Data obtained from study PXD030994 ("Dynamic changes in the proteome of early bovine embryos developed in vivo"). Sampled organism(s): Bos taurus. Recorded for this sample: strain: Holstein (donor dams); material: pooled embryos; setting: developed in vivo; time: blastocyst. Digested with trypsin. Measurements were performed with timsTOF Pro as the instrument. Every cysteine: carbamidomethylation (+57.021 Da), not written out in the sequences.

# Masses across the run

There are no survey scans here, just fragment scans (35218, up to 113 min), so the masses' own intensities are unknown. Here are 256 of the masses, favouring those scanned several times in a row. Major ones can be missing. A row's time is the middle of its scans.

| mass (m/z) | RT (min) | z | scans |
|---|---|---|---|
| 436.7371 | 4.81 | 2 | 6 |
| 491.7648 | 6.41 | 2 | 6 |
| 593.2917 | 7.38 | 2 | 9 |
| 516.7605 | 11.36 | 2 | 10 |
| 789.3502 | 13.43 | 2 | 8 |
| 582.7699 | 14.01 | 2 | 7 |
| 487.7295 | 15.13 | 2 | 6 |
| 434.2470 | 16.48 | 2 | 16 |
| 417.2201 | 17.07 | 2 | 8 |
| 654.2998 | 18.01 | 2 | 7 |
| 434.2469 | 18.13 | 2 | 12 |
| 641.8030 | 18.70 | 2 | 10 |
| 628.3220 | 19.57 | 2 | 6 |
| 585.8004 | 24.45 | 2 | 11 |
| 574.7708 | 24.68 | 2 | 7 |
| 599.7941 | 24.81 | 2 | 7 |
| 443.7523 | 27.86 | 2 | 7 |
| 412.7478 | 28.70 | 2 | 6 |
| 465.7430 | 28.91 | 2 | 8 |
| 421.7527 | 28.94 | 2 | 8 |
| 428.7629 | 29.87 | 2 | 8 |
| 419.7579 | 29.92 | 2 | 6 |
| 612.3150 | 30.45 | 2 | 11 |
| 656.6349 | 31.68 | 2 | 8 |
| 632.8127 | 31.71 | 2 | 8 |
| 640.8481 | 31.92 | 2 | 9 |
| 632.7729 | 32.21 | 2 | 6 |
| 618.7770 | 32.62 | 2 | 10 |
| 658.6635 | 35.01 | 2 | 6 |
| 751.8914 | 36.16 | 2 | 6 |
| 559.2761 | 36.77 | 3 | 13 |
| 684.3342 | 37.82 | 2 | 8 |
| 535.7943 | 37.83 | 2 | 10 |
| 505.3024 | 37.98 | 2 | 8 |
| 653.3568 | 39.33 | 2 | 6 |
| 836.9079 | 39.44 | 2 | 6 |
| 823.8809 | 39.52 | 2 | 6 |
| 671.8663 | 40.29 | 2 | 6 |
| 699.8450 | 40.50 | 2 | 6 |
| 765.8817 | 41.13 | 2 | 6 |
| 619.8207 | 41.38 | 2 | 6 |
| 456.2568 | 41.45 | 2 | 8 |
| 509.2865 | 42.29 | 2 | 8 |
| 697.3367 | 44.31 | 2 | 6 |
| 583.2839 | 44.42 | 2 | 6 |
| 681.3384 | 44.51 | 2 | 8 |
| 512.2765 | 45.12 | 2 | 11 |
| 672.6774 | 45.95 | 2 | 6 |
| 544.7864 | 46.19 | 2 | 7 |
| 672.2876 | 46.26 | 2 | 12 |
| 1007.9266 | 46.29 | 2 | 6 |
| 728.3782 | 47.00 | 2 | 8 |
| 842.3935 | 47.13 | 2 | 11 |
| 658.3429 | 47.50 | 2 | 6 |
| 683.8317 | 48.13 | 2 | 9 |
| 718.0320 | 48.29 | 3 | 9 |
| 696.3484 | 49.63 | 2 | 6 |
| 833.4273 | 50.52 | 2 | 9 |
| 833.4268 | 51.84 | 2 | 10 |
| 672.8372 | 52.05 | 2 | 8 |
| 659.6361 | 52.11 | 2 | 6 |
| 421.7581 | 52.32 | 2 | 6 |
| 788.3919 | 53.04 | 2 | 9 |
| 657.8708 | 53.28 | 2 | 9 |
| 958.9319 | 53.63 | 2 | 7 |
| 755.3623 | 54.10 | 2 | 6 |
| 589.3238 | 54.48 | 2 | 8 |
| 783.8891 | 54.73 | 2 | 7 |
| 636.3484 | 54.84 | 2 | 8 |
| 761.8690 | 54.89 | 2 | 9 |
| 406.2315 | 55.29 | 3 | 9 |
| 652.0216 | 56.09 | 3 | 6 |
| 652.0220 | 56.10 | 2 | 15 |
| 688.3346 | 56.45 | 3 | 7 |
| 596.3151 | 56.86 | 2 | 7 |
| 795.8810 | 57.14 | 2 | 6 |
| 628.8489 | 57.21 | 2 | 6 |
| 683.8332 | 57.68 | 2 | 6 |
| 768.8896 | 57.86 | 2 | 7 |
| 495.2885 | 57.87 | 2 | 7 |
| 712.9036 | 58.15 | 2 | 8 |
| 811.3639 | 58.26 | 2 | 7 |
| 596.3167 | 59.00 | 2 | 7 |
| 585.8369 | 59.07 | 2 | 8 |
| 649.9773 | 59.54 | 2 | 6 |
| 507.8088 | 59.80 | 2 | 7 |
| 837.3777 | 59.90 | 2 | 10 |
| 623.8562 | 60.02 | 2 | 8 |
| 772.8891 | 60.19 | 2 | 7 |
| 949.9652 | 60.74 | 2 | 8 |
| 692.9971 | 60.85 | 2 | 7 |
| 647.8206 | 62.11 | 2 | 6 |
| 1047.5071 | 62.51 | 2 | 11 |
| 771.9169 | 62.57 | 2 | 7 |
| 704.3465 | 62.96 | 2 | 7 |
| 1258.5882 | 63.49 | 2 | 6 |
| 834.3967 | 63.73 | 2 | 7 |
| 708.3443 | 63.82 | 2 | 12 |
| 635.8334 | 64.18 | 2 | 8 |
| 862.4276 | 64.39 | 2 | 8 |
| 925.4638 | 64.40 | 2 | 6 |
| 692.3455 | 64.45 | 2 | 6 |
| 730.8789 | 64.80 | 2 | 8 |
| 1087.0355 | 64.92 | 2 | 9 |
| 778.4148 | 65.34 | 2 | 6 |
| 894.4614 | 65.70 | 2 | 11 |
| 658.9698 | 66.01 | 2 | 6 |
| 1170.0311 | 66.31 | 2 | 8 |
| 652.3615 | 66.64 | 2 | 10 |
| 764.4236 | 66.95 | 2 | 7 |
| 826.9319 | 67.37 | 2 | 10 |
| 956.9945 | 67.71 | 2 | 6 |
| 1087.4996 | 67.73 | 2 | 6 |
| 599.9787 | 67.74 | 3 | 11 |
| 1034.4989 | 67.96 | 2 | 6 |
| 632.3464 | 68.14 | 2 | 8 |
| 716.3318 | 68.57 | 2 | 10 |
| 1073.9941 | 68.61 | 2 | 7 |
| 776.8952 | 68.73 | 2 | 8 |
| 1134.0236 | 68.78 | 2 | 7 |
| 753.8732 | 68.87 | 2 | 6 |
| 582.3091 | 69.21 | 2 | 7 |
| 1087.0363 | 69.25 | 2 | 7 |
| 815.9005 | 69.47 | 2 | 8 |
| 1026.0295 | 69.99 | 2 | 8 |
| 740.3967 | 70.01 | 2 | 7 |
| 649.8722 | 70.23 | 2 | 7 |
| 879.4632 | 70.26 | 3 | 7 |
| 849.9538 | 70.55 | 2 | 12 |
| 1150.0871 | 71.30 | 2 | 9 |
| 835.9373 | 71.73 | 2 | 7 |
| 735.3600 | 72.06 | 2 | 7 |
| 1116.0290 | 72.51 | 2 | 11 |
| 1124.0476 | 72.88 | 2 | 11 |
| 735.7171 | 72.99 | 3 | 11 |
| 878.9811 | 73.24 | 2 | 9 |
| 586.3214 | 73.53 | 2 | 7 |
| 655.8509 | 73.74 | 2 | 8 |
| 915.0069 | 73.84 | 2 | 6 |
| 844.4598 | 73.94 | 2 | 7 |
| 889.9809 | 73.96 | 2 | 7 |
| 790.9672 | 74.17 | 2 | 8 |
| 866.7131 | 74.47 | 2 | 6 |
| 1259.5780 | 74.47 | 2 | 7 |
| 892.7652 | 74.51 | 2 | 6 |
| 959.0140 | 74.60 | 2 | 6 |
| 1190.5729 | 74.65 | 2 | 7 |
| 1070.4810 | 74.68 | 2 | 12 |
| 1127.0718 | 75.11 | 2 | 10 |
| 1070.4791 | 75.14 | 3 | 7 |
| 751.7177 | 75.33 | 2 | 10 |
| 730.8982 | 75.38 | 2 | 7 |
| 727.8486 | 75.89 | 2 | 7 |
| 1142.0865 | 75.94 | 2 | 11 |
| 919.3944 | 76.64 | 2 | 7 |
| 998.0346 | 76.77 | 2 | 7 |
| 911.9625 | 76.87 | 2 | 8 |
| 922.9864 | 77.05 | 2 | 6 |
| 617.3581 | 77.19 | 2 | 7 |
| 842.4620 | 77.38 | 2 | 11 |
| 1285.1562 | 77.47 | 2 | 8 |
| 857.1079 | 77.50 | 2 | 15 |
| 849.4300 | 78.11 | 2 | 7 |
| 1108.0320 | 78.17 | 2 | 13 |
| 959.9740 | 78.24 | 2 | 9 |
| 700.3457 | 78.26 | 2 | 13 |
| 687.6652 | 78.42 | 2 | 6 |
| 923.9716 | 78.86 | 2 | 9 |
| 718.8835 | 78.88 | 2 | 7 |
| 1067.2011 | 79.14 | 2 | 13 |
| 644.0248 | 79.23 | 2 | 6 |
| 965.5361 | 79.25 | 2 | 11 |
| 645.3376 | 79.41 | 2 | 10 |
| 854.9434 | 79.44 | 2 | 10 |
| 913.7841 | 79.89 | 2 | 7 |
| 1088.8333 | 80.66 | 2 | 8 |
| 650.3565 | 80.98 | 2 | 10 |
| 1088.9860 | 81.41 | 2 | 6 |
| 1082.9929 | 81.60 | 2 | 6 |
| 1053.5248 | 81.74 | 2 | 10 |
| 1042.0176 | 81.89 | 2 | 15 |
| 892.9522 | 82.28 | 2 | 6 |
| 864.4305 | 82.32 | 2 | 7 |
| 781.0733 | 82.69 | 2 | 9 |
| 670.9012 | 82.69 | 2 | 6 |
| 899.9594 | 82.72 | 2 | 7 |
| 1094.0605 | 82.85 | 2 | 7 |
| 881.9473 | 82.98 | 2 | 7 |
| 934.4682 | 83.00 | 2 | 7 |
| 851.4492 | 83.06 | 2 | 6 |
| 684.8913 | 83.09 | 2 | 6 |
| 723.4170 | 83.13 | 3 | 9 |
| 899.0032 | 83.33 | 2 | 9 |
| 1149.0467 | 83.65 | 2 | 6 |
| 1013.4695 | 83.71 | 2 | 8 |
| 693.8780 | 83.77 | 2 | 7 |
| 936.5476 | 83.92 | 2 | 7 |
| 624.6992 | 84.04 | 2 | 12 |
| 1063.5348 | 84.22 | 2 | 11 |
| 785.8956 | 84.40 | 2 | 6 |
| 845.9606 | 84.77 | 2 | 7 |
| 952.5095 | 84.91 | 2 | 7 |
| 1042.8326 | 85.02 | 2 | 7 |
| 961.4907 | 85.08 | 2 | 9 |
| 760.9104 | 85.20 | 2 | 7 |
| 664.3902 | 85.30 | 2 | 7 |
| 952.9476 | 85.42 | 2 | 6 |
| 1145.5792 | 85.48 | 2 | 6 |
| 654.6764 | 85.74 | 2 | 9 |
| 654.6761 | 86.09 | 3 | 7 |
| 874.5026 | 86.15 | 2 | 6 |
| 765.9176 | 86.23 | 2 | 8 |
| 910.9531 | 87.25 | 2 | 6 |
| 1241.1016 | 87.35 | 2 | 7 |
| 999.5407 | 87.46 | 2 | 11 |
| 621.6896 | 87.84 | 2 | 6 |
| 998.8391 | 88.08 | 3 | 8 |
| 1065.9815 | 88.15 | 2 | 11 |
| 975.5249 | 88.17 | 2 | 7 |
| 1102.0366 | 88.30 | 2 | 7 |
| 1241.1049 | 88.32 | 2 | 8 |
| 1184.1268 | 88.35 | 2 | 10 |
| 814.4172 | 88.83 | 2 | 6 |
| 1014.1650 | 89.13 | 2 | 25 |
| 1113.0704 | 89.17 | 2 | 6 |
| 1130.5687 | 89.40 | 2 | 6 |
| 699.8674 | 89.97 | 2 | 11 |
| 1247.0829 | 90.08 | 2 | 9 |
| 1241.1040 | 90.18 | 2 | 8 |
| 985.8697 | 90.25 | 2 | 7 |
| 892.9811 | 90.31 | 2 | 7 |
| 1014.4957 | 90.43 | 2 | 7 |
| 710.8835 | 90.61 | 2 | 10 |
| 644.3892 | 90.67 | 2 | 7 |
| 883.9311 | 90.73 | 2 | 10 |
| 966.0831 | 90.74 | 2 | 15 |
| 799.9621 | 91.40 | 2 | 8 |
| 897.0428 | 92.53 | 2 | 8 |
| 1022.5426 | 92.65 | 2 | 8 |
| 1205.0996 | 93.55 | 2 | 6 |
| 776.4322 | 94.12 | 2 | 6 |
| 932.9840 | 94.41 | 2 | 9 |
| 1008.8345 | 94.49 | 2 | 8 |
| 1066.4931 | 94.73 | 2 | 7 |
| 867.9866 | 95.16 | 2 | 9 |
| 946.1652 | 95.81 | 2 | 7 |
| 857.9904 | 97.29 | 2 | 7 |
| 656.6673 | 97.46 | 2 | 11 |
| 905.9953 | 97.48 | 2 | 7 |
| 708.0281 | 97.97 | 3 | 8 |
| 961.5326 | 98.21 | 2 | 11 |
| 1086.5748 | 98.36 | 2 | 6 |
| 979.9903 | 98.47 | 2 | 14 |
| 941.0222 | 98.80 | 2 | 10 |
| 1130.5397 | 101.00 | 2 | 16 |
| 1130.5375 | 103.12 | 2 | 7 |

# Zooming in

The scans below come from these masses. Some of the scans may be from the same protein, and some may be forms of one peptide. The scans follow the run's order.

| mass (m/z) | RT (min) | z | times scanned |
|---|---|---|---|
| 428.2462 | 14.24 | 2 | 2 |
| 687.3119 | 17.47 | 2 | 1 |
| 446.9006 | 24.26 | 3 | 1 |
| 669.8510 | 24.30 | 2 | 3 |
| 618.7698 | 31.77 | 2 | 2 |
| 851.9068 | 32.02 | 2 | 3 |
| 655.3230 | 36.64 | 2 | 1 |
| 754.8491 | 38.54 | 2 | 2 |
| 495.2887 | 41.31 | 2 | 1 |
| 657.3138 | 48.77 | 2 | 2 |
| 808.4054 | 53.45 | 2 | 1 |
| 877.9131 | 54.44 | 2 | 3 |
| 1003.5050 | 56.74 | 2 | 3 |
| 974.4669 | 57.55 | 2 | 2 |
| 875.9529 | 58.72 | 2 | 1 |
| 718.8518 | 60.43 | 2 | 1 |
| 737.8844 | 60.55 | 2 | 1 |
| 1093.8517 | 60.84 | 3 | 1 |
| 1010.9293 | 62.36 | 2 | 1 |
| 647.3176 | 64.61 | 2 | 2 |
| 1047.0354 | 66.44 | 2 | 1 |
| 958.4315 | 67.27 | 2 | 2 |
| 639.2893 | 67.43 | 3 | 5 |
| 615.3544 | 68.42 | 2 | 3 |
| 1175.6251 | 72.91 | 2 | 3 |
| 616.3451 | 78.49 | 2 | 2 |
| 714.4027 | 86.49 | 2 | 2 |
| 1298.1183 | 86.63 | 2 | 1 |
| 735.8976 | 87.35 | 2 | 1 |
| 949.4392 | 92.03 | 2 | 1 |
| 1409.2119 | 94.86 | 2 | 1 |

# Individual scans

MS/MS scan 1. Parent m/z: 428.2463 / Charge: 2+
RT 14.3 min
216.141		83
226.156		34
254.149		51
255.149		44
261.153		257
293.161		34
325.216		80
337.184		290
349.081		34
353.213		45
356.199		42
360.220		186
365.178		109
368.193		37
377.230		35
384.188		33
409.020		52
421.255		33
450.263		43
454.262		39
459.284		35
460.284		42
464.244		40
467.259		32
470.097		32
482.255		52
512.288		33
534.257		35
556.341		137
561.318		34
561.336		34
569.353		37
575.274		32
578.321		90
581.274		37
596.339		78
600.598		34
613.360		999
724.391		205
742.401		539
Assigned peaks:
| m/z | ion |
|---|---|
| 261.153 | y2 |
| 360.220 | y3 |
| 459.284 | y4 |
| 556.341 | y5 |
| 613.360 | y6 |
| 742.401 | y7 |
| 596.339 | y6-NH3 |
| 724.391 | y7-H2O |
| 254.149 | internal GPV |
| 353.213 | internal GPVV |
Sequence: LEGPVVNK
Conf.: 0.99
Source protein: NLR family pyrin domain containing 8 (NLRP8, E1BL33)

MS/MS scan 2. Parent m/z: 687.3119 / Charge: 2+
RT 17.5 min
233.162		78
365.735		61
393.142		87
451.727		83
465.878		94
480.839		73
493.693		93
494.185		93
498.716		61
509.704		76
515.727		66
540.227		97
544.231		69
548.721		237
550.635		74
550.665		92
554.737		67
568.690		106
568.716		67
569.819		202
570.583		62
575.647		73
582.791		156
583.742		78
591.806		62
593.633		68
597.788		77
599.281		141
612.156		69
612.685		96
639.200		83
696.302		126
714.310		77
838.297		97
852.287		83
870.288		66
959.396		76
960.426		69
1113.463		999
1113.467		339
Assigned peaks:
| m/z | ion |
|---|---|
| 599.281 | y5 |
| 714.310 | y6 |
| 959.396 | y8 |
| 1113.467 | y10 |
| 696.302 | y6-H2O |
| 548.721 | y10-NH3^2+ |
| 233.162 | a2 |
Sequence: IFPGNMDNNSHK
Conf.: 0.90
Source protein: Lactadherin (MFGE8, Q95114)

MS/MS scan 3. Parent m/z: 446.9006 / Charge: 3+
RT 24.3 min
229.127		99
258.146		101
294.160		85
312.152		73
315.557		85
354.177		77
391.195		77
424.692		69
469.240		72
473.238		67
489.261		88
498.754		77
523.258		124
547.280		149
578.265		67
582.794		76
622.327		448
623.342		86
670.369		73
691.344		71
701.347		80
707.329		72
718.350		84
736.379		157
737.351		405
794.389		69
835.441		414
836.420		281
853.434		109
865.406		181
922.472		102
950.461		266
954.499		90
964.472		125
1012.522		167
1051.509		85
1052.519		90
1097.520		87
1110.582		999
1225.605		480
Assigned peaks:
| m/z | ion |
|---|---|
| 489.261 | y4 |
| 701.347 | y6 |
| 954.499 | y8 |
| 1110.582 | y10 |
| 1225.605 | y11 |
| 258.146 | y2-H2O |
| 469.240 | y8-NH3^2+ |
| 547.280 | y10-NH3^2+ |
| 312.152 | internal PDV |
Sequence: LDVGPRPDVNEK
Conf.: 0.90
Source protein: a variant or close relative of alkaline phosphatase (LOC516378, E1BJE3)

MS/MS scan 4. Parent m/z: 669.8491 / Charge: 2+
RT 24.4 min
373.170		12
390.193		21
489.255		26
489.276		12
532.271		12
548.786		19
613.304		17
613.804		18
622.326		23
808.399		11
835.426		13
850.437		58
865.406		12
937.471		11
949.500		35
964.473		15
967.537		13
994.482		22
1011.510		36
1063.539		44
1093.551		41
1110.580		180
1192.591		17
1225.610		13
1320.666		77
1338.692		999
The same neutral mass as scan 3, in a different charge state and at about the same time. Recurring here: scan 3's y4, y10 and y11.
Assigned peaks:
| m/z | ion |
|---|---|
| 390.193 | y3 |
| 489.255 | y4 |
| 1011.510 | y9 |
| 1110.580 | y10 |
| 1225.610 | y11 |
| 613.304 | y11^2+ |
| 850.437 | b8 |
| 949.500 | b9 |
| 1063.539 | b10 |
| 532.271 | b10^2+ |
| 1192.591 | b11 |
| 373.170 | y3-NH3 |
| 937.471 | y8-NH3 |
| 994.482 | y9-NH3 |
| 1093.551 | y10-NH3 |
| 1338.692 | prec |
| 613.804 | y11^2+ M+1 |
Sequence: LDVGPRPDVNEK
Conf.: 0.99
Source protein: a variant or close relative of alkaline phosphatase (LOC516378, E1BJE3)

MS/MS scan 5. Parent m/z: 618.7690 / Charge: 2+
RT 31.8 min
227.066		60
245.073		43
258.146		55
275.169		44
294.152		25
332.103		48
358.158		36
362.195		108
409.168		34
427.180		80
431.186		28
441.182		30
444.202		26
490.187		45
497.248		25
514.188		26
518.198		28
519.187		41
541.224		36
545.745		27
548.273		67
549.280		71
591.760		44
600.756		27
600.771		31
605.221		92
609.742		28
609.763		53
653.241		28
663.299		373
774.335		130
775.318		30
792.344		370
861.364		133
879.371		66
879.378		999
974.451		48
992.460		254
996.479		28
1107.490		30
Assigned peaks:
| m/z | ion |
|---|---|
| 275.169 | y2 |
| 362.195 | y3 |
| 548.273 | y4 |
| 663.299 | y5 |
| 792.344 | y6 |
| 879.378 | y7 |
| 992.460 | y8 |
| 1107.490 | y9 |
| 245.073 | b2 |
| 358.158 | b3 |
| 258.146 | y2-NH3 |
| 774.335 | y6-H2O |
| 775.318 | y6-NH3 |
| 861.364 | y7-H2O |
| 431.186 | y7-H2O^2+ |
| 974.451 | y8-H2O |
| 227.066 | b2-H2O |
| 427.180 | b4-H2O |
| 609.763 | prec-H2O^2+ |
| 332.103 | internal SED |
Sequence: EDLSEDWSQK
Conf.: 0.99
Source protein: NLR family pyrin domain containing 8 (NLRP8, E1BL33)

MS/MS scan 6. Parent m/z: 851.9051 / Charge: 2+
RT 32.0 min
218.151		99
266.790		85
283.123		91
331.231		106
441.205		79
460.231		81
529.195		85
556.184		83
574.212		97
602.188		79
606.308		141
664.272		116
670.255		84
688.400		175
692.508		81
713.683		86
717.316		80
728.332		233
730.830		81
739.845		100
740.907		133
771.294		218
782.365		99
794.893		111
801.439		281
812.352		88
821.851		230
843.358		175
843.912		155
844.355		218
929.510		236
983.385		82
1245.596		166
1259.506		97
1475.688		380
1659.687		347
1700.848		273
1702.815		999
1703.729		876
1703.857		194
Assigned peaks:
| m/z | ion |
|---|---|
| 218.151 | y2 |
| 331.231 | y3 |
| 801.439 | y7 |
| 929.510 | y8 |
| 1245.596 | y11 |
| 1475.688 | y13 |
| 794.893 | y14^2+ |
| 1259.506 | b11 |
| 670.255 | b6-NH3 |
| 1702.815 | prec |
Sequence: NLTEDNSQNQDLIAK
Conf.: 0.99
Source protein: Ataxin-10 (ATXN10, Q2TBW0)

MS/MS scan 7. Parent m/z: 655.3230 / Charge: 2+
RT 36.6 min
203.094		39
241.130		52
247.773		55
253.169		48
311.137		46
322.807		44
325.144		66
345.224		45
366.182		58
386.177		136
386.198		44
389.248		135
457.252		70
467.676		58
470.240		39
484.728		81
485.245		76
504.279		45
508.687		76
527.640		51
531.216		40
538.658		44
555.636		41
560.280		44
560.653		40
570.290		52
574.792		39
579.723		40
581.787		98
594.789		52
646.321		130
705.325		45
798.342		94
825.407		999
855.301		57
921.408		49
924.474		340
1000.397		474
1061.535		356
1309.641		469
Assigned peaks:
| m/z | ion |
|---|---|
| 389.248 | y3 |
| 504.279 | y4 |
| 825.407 | y7 |
| 924.474 | y8 |
| 1061.535 | y9 |
| 581.787 | y10^2+ |
| 386.177 | b3 |
| 485.245 | b4 |
| 921.408 | b8 |
| 457.252 | a4 |
| 646.321 | prec-H2O^2+ |
| 1309.641 | prec |
Sequence: FTHVFSSDLTR
Conf.: 0.99
Source protein: Fructose-2,6-bisphosphatase TIGAR (TIGAR, Q1JQA7)

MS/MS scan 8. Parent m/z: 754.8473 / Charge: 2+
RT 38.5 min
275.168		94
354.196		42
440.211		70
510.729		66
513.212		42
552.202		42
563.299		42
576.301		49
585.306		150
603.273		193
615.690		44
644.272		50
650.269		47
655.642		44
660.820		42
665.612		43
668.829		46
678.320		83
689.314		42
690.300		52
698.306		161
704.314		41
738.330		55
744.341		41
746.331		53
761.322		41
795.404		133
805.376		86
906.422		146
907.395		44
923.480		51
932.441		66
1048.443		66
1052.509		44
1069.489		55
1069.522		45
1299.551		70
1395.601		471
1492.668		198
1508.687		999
Assigned peaks:
| m/z | ion |
|---|---|
| 275.168 | y2 |
| 805.376 | y6 |
| 906.422 | y7 |
| 1069.489 | y8 |
| 1395.601 | y11 |
| 698.306 | y11^2+ |
| 440.211 | b4 |
| 603.273 | b5 |
| 704.314 | b6 |
| 1048.443 | b9 |
| 746.331 | prec-NH3^2+ |
| 1508.687 | prec |
Sequence: LPDNYTQDTWQK
Conf.: 0.99
Source protein: a variant or close relative of Cullin-4B (CUL4B, A0AAA9T9F6)

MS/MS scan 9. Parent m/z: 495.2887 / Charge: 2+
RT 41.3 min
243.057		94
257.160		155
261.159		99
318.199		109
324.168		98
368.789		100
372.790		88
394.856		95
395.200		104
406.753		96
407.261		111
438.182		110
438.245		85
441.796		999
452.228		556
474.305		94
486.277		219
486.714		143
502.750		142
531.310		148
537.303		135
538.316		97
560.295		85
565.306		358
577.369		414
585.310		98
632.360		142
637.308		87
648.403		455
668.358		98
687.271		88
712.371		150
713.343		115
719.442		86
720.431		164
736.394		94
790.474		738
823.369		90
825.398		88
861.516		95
Assigned peaks:
| m/z | ion |
|---|---|
| 407.261 | y3 |
| 577.369 | y5 |
| 648.403 | y6 |
| 719.442 | y7 |
| 790.474 | y8 |
| 861.516 | y9 |
| 324.168 | b4-H2O |
| 395.200 | b5-H2O |
| 452.228 | b6-H2O |
| 565.306 | b7-H2O |
| 712.371 | b8-H2O |
| 261.159 | internal IF |
Sequence: QAAAAGIFLK
Conf.: 0.99
Source protein: Fructose-2,6-bisphosphatase TIGAR (TIGAR, Q1JQA7)

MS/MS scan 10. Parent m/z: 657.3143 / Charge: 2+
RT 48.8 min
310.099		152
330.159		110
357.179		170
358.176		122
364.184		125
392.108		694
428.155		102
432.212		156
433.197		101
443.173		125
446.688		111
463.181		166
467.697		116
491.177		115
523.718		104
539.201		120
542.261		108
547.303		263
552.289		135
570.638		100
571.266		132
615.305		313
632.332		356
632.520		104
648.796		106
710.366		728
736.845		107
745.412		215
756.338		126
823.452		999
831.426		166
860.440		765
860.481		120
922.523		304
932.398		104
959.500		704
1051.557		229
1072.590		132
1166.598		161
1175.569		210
Assigned peaks:
| m/z | ion |
|---|---|
| 547.303 | y5 |
| 710.366 | y6 |
| 823.452 | y7 |
| 922.523 | y8 |
| 1051.557 | y9 |
| 1166.598 | y10 |
| 392.108 | b3 |
| 491.177 | b4 |
| 330.159 | y3-NH3 |
| 463.181 | a4 |
| 648.796 | prec-NH3^2+ |
| 364.184 | internal LYS |
Sequence: M[Oxidation]DEVLYSIAEK
Conf.: 0.99
Source protein: Thioredoxin-like protein 4A (TXNL4A, A0A3Q1MN55)

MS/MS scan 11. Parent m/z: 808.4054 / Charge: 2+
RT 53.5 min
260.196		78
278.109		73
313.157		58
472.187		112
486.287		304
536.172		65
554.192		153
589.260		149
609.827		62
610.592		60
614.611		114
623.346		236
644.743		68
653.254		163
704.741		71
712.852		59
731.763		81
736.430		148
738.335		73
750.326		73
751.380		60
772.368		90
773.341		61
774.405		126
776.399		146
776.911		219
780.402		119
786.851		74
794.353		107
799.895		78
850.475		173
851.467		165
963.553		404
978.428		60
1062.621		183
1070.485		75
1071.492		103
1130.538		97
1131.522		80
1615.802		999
Assigned peaks:
| m/z | ion |
|---|---|
| 260.196 | y2 |
| 486.287 | y4 |
| 623.346 | y5 |
| 736.430 | y6 |
| 850.475 | y7 |
| 963.553 | y8 |
| 1062.621 | y9 |
| 751.380 | y12^2+ |
| 278.109 | b3 |
| 554.192 | b5 |
| 653.254 | b6 |
| 1130.538 | b10 |
| 536.172 | b5-H2O |
| 589.260 | b6-CH4SO |
| 799.895 | prec-NH3^2+ |
| 1615.802 | prec |
Sequence: GGYM[Oxidation]EVINLHPEIK
Conf.: 0.99
Source protein: alanine transaminase (GPT2, E1BF40)

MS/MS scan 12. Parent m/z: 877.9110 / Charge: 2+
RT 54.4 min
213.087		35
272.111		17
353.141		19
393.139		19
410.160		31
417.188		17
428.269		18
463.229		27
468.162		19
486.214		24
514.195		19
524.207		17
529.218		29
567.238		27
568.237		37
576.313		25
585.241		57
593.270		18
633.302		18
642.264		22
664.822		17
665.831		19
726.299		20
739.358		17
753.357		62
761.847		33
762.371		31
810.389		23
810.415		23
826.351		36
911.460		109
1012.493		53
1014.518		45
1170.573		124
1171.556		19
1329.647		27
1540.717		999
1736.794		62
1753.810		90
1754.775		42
Assigned peaks:
| m/z | ion |
|---|---|
| 463.229 | y4 |
| 576.313 | y5 |
| 810.415 | y7 |
| 911.460 | y8 |
| 1012.493 | y9 |
| 1170.573 | y11 |
| 664.822 | y13^2+ |
| 1540.717 | y15 |
| 585.241 | b6 |
| 642.264 | b7 |
| 761.847 | y15-H2O^2+ |
| 567.238 | b6-H2O |
| 826.351 | b9-H2O |
| 213.087 | internal PD |
| 529.218 | internal PDSAGT |
Sequence: DVPDSAGTTTAYLCGVK
Conf.: 0.99
Source protein: alkaline phosphatase (LOC516378, E1BJE3)

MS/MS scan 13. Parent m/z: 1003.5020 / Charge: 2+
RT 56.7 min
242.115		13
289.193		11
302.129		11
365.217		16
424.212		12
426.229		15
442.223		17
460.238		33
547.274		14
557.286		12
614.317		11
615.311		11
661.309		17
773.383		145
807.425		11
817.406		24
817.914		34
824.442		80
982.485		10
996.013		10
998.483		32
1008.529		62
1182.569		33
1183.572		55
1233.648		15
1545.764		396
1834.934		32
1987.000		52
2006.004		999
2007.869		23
Assigned peaks:
| m/z | ion |
|---|---|
| 547.274 | y5 |
| 773.383 | y7 |
| 998.483 | y9 |
| 1182.569 | y11 |
| 817.406 | y16^2+ |
| 460.238 | b5 |
| 557.286 | b6 |
| 614.317 | b7 |
| 824.442 | b9 |
| 1008.529 | b11 |
| 1233.648 | b13 |
| 242.115 | b3-H2O |
| 442.223 | b5-H2O |
| 2006.004 | prec |
| 365.217 | internal PGPL |
| 817.914 | y16^2+ M+1 |
Sequence: ATSLSPGPLPSPQPEGSDLR
Conf.: 0.90
Source protein: NLR family pyrin domain containing 8 (NLRP8, E1BL33)

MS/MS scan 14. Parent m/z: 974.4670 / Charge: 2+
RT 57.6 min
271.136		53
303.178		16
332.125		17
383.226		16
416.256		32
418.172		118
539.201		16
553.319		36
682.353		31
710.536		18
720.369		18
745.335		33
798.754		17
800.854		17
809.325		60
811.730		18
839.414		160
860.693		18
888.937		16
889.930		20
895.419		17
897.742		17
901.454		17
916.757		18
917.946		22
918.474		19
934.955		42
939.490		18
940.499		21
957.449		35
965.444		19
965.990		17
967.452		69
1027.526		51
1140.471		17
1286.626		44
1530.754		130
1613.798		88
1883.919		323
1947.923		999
Assigned peaks:
| m/z | ion |
|---|---|
| 303.178 | y2 |
| 416.256 | y3 |
| 553.319 | y4 |
| 682.353 | y5 |
| 939.490 | y8 |
| 1286.626 | y11 |
| 1530.754 | y13 |
| 839.414 | y14^2+ |
| 888.937 | y15^2+ |
| 271.136 | b3 |
| 418.172 | b4 |
| 809.325 | b7 |
| 1613.798 | y14-CH4SO |
| 965.444 | prec-H2O^2+ |
| 1947.923 | prec |
| 940.499 | y8 M+1 |
Sequence: NGVM[Oxidation]PFM[Oxidation]LSVSAEHLQR
Conf.: 0.99
Source protein: NLR family pyrin domain containing 8 (NLRP8, E1BL33)

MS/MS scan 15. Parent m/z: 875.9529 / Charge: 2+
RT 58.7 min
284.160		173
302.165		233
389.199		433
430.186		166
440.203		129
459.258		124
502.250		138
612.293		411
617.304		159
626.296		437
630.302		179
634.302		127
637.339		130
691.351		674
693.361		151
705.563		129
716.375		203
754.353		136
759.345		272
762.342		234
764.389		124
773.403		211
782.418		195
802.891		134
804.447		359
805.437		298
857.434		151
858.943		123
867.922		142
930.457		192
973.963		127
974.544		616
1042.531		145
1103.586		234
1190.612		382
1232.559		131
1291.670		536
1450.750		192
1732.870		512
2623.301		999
Assigned peaks:
| m/z | ion |
|---|---|
| 691.351 | y6 |
| 804.447 | y7 |
| 459.258 | y8^2+ |
| 974.544 | y9 |
| 1103.586 | y10 |
| 1190.612 | y11 |
| 1291.670 | y12 |
| 302.165 | b3 |
| 389.199 | b4 |
| 637.339 | y12-H2O^2+ |
| 716.375 | y14-H2O^2+ |
| 773.403 | y15-NH3^2+ |
| 284.160 | b3-H2O |
| 630.302 | b7-H2O |
| 759.345 | b8-H2O |
| 1042.531 | b11-H2O |
Sequence: TSISATSEGLLLQDTSK
Conf.: 0.99
Source protein: Abhydrolase domain containing 18 (ABHD18, F1N673)

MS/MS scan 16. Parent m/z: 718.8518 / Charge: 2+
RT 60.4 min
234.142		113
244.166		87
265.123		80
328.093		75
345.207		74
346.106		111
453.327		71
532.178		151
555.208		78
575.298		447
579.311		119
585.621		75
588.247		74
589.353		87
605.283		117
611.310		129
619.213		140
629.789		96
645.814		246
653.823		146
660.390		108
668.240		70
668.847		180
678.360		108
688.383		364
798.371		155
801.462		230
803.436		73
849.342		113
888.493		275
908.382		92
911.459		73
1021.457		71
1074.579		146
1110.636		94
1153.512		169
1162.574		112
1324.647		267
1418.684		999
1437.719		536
Assigned peaks:
| m/z | ion |
|---|---|
| 244.166 | y2 |
| 345.207 | y3 |
| 575.298 | y5 |
| 688.383 | y6 |
| 801.462 | y7 |
| 888.493 | y8 |
| 1074.579 | y9 |
| 611.310 | y10^2+ |
| 579.311 | y10-CH4SO^2+ |
| 645.814 | y11-H2O^2+ |
| 346.106 | b3-NH3 |
| 532.178 | b4-NH3 |
| 619.213 | b5-NH3 |
Sequence: QSM[Oxidation]WSLLTETPK
Conf.: 0.99
Source protein: Condensin complex subunit 2 (NCAPH, A0AAA9SGA9)

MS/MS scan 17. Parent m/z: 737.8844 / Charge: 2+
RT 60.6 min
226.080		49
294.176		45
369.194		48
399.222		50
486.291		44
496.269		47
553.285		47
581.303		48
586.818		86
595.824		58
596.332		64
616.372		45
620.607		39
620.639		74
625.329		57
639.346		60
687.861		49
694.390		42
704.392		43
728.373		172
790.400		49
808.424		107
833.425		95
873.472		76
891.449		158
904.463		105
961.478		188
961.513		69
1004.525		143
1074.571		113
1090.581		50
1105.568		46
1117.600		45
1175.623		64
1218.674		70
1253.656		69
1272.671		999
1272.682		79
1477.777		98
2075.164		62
Assigned peaks:
| m/z | ion |
|---|---|
| 704.392 | y6 |
| 833.425 | y7 |
| 904.463 | y8 |
| 961.478 | y9 |
| 1074.571 | y10 |
| 1175.623 | y11 |
| 1272.682 | y12 |
| 496.269 | b5-H2O |
| 553.285 | b6-H2O |
Sequence: TTPTLGAEELLSSR
Conf.: 0.99
Source protein: KLF transcription factor 4 (KLF4, A0A3S5ZPR3)

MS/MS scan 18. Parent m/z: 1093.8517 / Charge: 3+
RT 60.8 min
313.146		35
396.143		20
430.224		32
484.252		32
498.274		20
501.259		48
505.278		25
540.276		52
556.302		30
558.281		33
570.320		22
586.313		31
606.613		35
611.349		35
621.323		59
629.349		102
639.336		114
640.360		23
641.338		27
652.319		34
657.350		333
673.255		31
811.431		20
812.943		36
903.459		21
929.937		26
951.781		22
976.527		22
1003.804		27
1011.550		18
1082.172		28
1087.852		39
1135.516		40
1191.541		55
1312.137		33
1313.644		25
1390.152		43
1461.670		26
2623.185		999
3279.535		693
Assigned peaks:
| m/z | ion |
|---|---|
| 652.319 | y6 |
| 1191.541 | y22^2+ |
| 2623.185 | y25 |
| 1390.152 | y27^2+ |
| 430.224 | b5 |
| 501.259 | b6 |
| 558.281 | b7 |
| 657.350 | b8 |
| 811.431 | b10 |
| 1011.550 | b12 |
| 540.276 | b7-H2O |
| 639.336 | b8-H2O |
| 1087.852 | prec-H2O^3+ |
| 3279.535 | prec |
Sequence: TVASAAGVPGSLPDSGLEESSHSNYTITTSSTR
Conf.: 0.90
Source protein: Desmoglein 2 (DSG2, A0AAA9RYG1)

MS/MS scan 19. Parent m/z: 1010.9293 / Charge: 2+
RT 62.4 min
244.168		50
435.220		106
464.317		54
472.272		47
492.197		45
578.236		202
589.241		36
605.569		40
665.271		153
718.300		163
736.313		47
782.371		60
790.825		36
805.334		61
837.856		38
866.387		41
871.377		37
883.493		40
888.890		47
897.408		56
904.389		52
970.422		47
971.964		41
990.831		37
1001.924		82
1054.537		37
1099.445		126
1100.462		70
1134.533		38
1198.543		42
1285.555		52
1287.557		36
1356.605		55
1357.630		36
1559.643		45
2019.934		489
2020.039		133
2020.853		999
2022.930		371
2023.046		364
Assigned peaks:
| m/z | ion |
|---|---|
| 244.168 | y2 |
| 472.272 | y4 |
| 782.371 | y6 |
| 897.408 | y7 |
| 1099.445 | y9 |
| 1198.543 | y10 |
| 1285.555 | y11 |
| 1356.605 | y12 |
| 578.236 | b5 |
| 665.271 | b6 |
| 736.313 | b7 |
| 1134.533 | y10-CH4SO |
| 718.300 | b7-H2O |
| 805.334 | b8-H2O |
| 904.389 | b9-H2O |
| 1001.924 | prec-H2O^2+ |
| 2020.853 | prec |
Sequence: FSDLDSASVDSDM[Oxidation]YDLPK
Conf.: 0.99
Source protein: EMD protein (EMD, Q3SX08)

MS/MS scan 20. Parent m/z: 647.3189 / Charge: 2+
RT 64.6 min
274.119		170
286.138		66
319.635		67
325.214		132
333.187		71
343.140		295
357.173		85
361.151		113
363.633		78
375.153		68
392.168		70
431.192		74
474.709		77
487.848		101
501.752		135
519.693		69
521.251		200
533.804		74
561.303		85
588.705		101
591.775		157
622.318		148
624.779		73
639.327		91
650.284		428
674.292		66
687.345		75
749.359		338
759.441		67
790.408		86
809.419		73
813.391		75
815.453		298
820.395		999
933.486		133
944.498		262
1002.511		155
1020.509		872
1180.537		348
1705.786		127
Assigned peaks:
| m/z | ion |
|---|---|
| 333.187 | y2 |
| 521.251 | y4 |
| 650.284 | y5 |
| 749.359 | y6 |
| 820.395 | y7 |
| 933.486 | y8 |
| 1020.509 | y9 |
| 1180.537 | y10 |
| 274.119 | b2 |
| 361.151 | b3 |
| 1002.511 | y9-H2O |
| 501.752 | y9-H2O^2+ |
| 343.140 | b3-H2O |
| 286.138 | internal VEG |
| 357.173 | internal AVEG |
Sequence: LCSLAVEGMWK
Conf.: 0.99
Source protein: NLR family pyrin domain containing 8 (NLRP8, E1BL33)

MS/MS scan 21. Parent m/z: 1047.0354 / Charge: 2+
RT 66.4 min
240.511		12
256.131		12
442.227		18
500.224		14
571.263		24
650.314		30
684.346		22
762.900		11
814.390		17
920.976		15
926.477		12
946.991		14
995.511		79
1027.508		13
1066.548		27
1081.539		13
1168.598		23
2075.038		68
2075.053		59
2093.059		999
Assigned peaks:
| m/z | ion |
|---|---|
| 995.511 | y9 |
| 1066.548 | y10 |
| 946.991 | y17^2+ |
| 442.227 | b4 |
| 571.263 | b5 |
| 684.346 | b6 |
| 926.477 | b8 |
| 1081.539 | b10-NH3 |
| 2093.059 | prec |
Sequence: EALQELELTAPELHAEATK
Conf.: 0.90
Source protein: Large ribosomal subunit protein mL40 (MRPL40, A0AAA9SEM5)

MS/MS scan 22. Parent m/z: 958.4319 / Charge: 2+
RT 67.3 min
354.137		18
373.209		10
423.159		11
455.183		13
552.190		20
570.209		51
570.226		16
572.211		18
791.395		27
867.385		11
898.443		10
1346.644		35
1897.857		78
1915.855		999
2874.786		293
Assigned peaks:
| m/z | ion |
|---|---|
| 791.395 | y7 |
| 1346.644 | y12 |
| 354.137 | b3 |
| 455.183 | b4 |
| 570.209 | b5 |
| 1915.855 | prec |
Sequence: DHTTDPSLEEMTEAALR
Conf.: 0.90
Source protein: a variant or close relative of alkaline phosphatase (LOC516378, E1BJE3)

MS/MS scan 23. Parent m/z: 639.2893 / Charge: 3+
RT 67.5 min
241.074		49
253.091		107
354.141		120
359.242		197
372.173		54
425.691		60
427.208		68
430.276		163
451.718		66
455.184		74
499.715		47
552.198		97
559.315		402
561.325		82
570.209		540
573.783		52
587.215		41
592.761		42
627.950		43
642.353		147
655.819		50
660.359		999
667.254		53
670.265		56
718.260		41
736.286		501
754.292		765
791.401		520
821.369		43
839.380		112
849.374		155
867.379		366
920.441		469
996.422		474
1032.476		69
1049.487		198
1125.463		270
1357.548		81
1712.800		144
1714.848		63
Same neutral mass as scan 22, in a different charge state and at about the same time. Shared peaks include scan 22's b3, b4, b5 and y7.
Assigned peaks:
| m/z | ion |
|---|---|
| 359.242 | y3 |
| 430.276 | y4 |
| 559.315 | y5 |
| 660.359 | y6 |
| 791.401 | y7 |
| 920.441 | y8 |
| 1049.487 | y9 |
| 253.091 | b2 |
| 354.141 | b3 |
| 455.184 | b4 |
| 570.209 | b5 |
| 667.254 | b6 |
| 754.292 | b7 |
| 867.379 | b8 |
| 996.422 | b9 |
| 1125.463 | b10 |
| 1357.548 | b12 |
| 642.353 | y6-H2O |
| 451.718 | y8-H2O^2+ |
| 552.198 | b5-H2O |
| 736.286 | b7-H2O |
| 849.374 | b8-H2O |
| 670.265 | b12-H2O^2+ |
| 839.380 | a8 |
| 372.173 | internal LEE |
Sequence: DHTTDPSLEEMTEAALR
Conf.: 0.99
Source protein: a variant or close relative of alkaline phosphatase (LOC516378, E1BJE3)

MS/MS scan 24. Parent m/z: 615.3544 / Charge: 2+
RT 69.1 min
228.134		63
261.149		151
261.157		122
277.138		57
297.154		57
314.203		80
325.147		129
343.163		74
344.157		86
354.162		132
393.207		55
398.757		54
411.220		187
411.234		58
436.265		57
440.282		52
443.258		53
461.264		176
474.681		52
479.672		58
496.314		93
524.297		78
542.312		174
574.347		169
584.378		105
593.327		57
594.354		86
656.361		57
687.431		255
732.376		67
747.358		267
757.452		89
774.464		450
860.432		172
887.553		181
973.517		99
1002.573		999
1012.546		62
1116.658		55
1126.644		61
Assigned peaks:
| m/z | ion |
|---|---|
| 261.157 | y2 |
| 461.264 | y4 |
| 574.347 | y5 |
| 687.431 | y6 |
| 774.464 | y7 |
| 887.553 | y8 |
| 1002.573 | y9 |
| 228.134 | b2 |
| 343.163 | b3 |
| 656.361 | b6 |
| 443.258 | y4-H2O |
| 757.452 | y7-NH3 |
| 325.147 | b3-H2O |
| 314.203 | internal LSI |
Sequence: NLDLSIIVTNK
Conf.: 0.99
Source protein: Desmoglein 2 (DSG2, A0AAA9RYG1)

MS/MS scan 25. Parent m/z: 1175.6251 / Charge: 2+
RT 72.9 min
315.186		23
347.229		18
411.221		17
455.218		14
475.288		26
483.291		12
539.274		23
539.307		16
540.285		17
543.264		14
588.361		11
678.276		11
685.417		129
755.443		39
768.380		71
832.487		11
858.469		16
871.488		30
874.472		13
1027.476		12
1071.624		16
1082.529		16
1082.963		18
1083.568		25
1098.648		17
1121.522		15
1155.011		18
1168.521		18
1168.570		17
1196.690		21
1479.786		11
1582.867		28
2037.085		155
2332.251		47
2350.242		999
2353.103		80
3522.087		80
Assigned peaks:
| m/z | ion |
|---|---|
| 347.229 | y3 |
| 475.288 | y4 |
| 588.361 | y5 |
| 685.417 | y6 |
| 871.488 | y8 |
| 1582.867 | y15 |
| 2037.085 | y19 |
| 1083.568 | y20^2+ |
| 411.221 | b4 |
| 539.274 | b5 |
| 768.380 | b7 |
| 1479.786 | b14 |
| 2350.242 | prec |
| 455.218 | internal PQTQ |
Sequence: LAEPQTQGNSQVLLDAPIQLSK
Conf.: 0.90
Source protein: ATP-binding cassette sub-family F member 3 (ABCF3, A4FUE2)

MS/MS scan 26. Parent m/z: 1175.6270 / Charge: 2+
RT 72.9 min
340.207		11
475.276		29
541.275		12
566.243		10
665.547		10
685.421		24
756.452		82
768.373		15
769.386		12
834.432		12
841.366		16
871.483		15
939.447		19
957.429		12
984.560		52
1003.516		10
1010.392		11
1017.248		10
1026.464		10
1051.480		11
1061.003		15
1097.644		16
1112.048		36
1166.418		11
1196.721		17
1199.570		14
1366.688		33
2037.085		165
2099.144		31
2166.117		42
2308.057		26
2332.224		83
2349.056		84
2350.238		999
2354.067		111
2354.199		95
Same precursor as scan 25 and at about the same time. The peaks in common include scan 25's b7, y6, y8 and y19.
Assigned peaks:
| m/z | ion |
|---|---|
| 685.421 | y6 |
| 756.452 | y7 |
| 871.483 | y8 |
| 984.560 | y9 |
| 1097.644 | y10 |
| 1196.721 | y11 |
| 2037.085 | y19 |
| 2166.117 | y20 |
| 768.373 | b7 |
| 939.447 | b9 |
| 1026.464 | b10 |
| 1366.688 | b13 |
| 2350.238 | prec |
Sequence: LAEPQTQGNSQVLLDAPIQLSK
Conf.: 0.90
Source protein: ATP-binding cassette sub-family F member 3 (ABCF3, A4FUE2)

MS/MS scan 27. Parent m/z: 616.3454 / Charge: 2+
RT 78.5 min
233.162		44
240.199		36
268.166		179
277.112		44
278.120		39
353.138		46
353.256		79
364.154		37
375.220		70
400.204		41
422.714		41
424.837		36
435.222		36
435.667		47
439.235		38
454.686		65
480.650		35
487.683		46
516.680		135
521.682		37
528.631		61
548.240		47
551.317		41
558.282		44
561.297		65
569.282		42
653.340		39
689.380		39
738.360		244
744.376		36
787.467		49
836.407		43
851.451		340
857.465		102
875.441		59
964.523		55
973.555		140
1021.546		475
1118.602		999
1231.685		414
Assigned peaks:
| m/z | ion |
|---|---|
| 375.220 | y3 |
| 738.360 | y6 |
| 851.451 | y7 |
| 964.523 | y8 |
| 1021.546 | y9 |
| 1118.602 | y10 |
| 268.166 | b3 |
| 857.465 | b8 |
| 1231.685 | prec |
Sequence: LPGLLSEFVEK
Conf.: 0.99
Source protein: FAST kinase domain-containing protein 4 (TBRG4, Q3SZK4)

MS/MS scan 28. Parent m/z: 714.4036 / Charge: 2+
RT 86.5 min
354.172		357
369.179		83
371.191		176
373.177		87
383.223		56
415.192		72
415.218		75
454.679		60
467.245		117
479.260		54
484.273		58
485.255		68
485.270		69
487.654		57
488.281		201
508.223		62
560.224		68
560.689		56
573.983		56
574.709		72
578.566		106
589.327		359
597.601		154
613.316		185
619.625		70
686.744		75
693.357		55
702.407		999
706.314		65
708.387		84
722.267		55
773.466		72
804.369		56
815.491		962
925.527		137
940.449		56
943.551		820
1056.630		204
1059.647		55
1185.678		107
Assigned peaks:
| m/z | ion |
|---|---|
| 488.281 | y4 |
| 589.327 | y5 |
| 702.407 | y6 |
| 815.491 | y7 |
| 943.551 | y8 |
| 1056.630 | y9 |
| 1185.678 | y10 |
| 485.255 | b4 |
| 613.316 | b5 |
| 925.527 | y8-H2O |
| 467.245 | b4-H2O |
| 708.387 | b6-H2O |
| 371.191 | internal ELQ |
| 415.218 | internal LTEA |
| 484.273 | internal LELQ |
Sequence: ELELQILTEAIR
Conf.: 0.99
Source protein: Rho guanine nucleotide exchange factor 7 (ARHGEF7, F1MBM9)

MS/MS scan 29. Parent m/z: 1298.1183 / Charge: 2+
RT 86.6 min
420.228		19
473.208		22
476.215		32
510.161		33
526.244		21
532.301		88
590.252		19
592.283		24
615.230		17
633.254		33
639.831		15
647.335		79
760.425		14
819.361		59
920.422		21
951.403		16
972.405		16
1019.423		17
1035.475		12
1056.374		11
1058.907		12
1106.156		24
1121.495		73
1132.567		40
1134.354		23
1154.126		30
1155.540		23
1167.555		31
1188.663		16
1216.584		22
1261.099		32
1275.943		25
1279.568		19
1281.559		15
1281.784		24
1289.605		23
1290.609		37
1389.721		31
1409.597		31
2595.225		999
Assigned peaks:
| m/z | ion |
|---|---|
| 532.301 | y5 |
| 647.335 | y6 |
| 760.425 | y7 |
| 1167.555 | y21^2+ |
| 920.422 | b8 |
| 1121.495 | b10 |
| 1279.568 | b12 |
| 1289.605 | prec-NH3^2+ |
| 2595.225 | prec |
Sequence: FNAWTAQTNSASEWLQIDLGSQK
Conf.: 0.90
Source protein: Lactadherin (MFGE8, Q95114)

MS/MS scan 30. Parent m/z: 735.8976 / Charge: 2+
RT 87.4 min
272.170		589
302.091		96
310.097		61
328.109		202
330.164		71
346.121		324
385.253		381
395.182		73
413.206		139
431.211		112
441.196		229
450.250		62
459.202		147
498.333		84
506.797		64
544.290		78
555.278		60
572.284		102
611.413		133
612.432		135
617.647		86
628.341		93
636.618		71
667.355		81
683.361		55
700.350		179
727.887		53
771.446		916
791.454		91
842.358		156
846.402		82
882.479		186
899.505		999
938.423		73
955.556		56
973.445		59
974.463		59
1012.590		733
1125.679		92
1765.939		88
Assigned peaks:
| m/z | ion |
|---|---|
| 272.170 | y2 |
| 385.253 | y3 |
| 498.333 | y4 |
| 611.413 | y5 |
| 771.446 | y6 |
| 899.505 | y7 |
| 450.250 | y7^2+ |
| 1012.590 | y8 |
| 506.797 | y8^2+ |
| 1125.679 | y9 |
| 346.121 | b3 |
| 459.202 | b4 |
| 572.284 | b5 |
| 700.350 | b6 |
| 973.445 | b8 |
| 882.479 | y7-NH3 |
| 328.109 | b3-H2O |
| 441.196 | b4-H2O |
| 842.358 | b7-H2O |
| 431.211 | a4 |
| 544.290 | a5 |
| 330.164 | internal DTL |
Sequence: EDTLLQCLLLPR
Conf.: 0.99
Source protein: NLR family pyrin domain containing 8 (NLRP8, E1BL33)

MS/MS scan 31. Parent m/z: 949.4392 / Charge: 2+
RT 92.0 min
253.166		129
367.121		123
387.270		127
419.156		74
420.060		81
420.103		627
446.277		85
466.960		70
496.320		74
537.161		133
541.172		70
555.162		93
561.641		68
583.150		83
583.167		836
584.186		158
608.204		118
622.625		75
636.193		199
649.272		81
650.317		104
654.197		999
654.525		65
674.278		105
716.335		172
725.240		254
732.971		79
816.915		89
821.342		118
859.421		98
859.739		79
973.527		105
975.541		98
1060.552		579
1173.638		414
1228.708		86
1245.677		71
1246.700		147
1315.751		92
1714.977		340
Assigned peaks:
| m/z | ion |
|---|---|
| 387.270 | y3 |
| 973.527 | y9 |
| 1060.552 | y10 |
| 1173.638 | y11 |
| 420.103 | b3 |
| 583.167 | b4 |
| 654.197 | b5 |
| 725.240 | b6 |
| 636.193 | b5-H2O |
Sequence: [Acetyl]-M[Oxidation]DDYAALSDSELAAVLR
Conf.: 0.90
Source protein: EMD protein (EMD, Q3SX08)

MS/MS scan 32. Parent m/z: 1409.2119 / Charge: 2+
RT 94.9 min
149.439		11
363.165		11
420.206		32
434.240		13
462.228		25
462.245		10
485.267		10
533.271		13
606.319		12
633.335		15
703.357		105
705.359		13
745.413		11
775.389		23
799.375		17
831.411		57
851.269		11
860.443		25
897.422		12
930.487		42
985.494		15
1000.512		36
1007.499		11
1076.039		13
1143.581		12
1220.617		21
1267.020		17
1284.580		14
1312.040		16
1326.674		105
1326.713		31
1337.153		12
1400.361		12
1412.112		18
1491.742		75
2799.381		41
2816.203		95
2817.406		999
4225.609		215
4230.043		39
Assigned peaks:
| m/z | ion |
|---|---|
| 420.206 | y4 |
| 606.319 | y6 |
| 703.357 | y7 |
| 831.411 | y9 |
| 930.487 | y10 |
| 1326.674 | y14 |
| 363.165 | b4 |
| 462.228 | b5 |
| 533.271 | b6 |
| 745.413 | b8 |
| 860.443 | b9 |
| 1007.499 | b10 |
| 1220.617 | b12 |
| 1491.742 | b15 |
| 2817.406 | prec |
Sequence: FGSAVAVLDFNVDGVPDLAVGAPSVGSEK
Conf.: 0.90
Source protein: Phosphatidylinositol-glycan-specific phospholipase D (GPLD1, P80109)

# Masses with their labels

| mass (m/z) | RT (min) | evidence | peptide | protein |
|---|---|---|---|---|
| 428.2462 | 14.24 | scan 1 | LEGPVVNK | NLRP8 |
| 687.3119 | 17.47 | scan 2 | IFPGNMDNNSHK | MFGE8 |
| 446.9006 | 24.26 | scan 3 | LDVGPRPDVNEK | a variant or close relative of alkaline phosphatase (E1BJE3) |
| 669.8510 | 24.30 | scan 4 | LDVGPRPDVNEK | a variant or close relative of alkaline phosphatase (E1BJE3) |
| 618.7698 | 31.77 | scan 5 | EDLSEDWSQK | NLRP8 |
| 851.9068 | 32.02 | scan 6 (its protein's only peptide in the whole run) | NLTEDNSQNQDLIAK | ATXN10 (rests on one peptide) |
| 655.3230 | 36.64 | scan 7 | FTHVFSSDLTR | TIGAR |
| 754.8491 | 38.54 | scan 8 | LPDNYTQDTWQK | a variant or close relative of CUL4B |
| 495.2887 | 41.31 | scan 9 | QAAAAGIFLK | TIGAR |
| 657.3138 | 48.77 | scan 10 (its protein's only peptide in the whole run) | M[Oxidation]DEVLYSIAEK | TXNL4A (rests on one peptide) |
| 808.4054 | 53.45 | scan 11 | GGYM[Oxidation]EVINLHPEIK | GPT2 |
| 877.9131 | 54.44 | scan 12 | DVPDSAGTTTAYLCGVK | alkaline phosphatase (E1BJE3) |
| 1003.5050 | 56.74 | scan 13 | ATSLSPGPLPSPQPEGSDLR | NLRP8 |
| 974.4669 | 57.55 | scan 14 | NGVM[Oxidation]PFM[Oxidation]LSVSAEHLQR | NLRP8 |
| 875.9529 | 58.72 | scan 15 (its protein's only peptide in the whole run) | TSISATSEGLLLQDTSK | ABHD18 (rests on one peptide) |
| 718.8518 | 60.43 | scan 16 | QSM[Oxidation]WSLLTETPK | NCAPH |
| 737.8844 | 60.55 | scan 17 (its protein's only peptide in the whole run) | TTPTLGAEELLSSR | KLF4 (rests on one peptide) |
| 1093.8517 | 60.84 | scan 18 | TVASAAGVPGSLPDSGLEESSHSNYTITTSSTR | DSG2 |
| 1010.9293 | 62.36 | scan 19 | FSDLDSASVDSDM[Oxidation]YDLPK | EMD |
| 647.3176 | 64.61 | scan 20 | LCSLAVEGMWK | NLRP8 |
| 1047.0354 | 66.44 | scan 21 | EALQELELTAPELHAEATK | MRPL40 |
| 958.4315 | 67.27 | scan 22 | DHTTDPSLEEMTEAALR | a variant or close relative of alkaline phosphatase (E1BJE3) |
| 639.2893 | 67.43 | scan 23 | DHTTDPSLEEMTEAALR | a variant or close relative of alkaline phosphatase (E1BJE3) |
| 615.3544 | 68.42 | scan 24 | NLDLSIIVTNK | DSG2 |
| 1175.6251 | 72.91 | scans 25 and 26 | LAEPQTQGNSQVLLDAPIQLSK | ABCF3 |
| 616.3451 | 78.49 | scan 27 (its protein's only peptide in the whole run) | LPGLLSEFVEK | TBRG4 (rests on one peptide) |
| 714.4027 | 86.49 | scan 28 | ELELQILTEAIR | ARHGEF7 |
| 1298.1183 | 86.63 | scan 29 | FNAWTAQTNSASEWLQIDLGSQK | MFGE8 |
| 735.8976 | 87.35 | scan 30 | EDTLLQCLLLPR | NLRP8 |
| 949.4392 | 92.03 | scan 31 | [Acetyl]-M[Oxidation]DDYAALSDSELAAVLR | EMD |
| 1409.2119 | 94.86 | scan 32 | FGSAVAVLDFNVDGVPDLAVGAPSVGSEK | GPLD1 |

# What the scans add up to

- Scans 1, 5, 13, 14, 20 and 30: 6 peptides of NLR family pyrin domain containing 8 (NLRP8, E1BL33). These scans cover residues 40-56, 187-198, 302-311, 456-466, 671-690 and 1033-1040 of its 1061 residues.
- Scans 2 and 29: 2 peptides of Lactadherin (MFGE8, Q95114). These scans cover residues 315-337 and 383-394 of its 427 residues.
- Scans 3, 4, 12, 22 and 23: 3 peptides of alkaline phosphatase (LOC516378, E1BJE3) or of its close relatives.
- Scans 7 and 9: 2 peptides of Fructose-2,6-bisphosphatase TIGAR (TIGAR, Q1JQA7). These scans cover residues 38-47 and 51-61 of its 270 residues.
- Scans 18 and 24: 2 peptides of Desmoglein 2 (DSG2, A0AAA9RYG1). These scans cover residues 428-438 and 1225-1257 of its 1269 residues.
- Scans 19 and 31: 2 peptides of EMD protein (EMD, Q3SX08). These scans cover residues 1-17 and 62-79 of its 261 residues.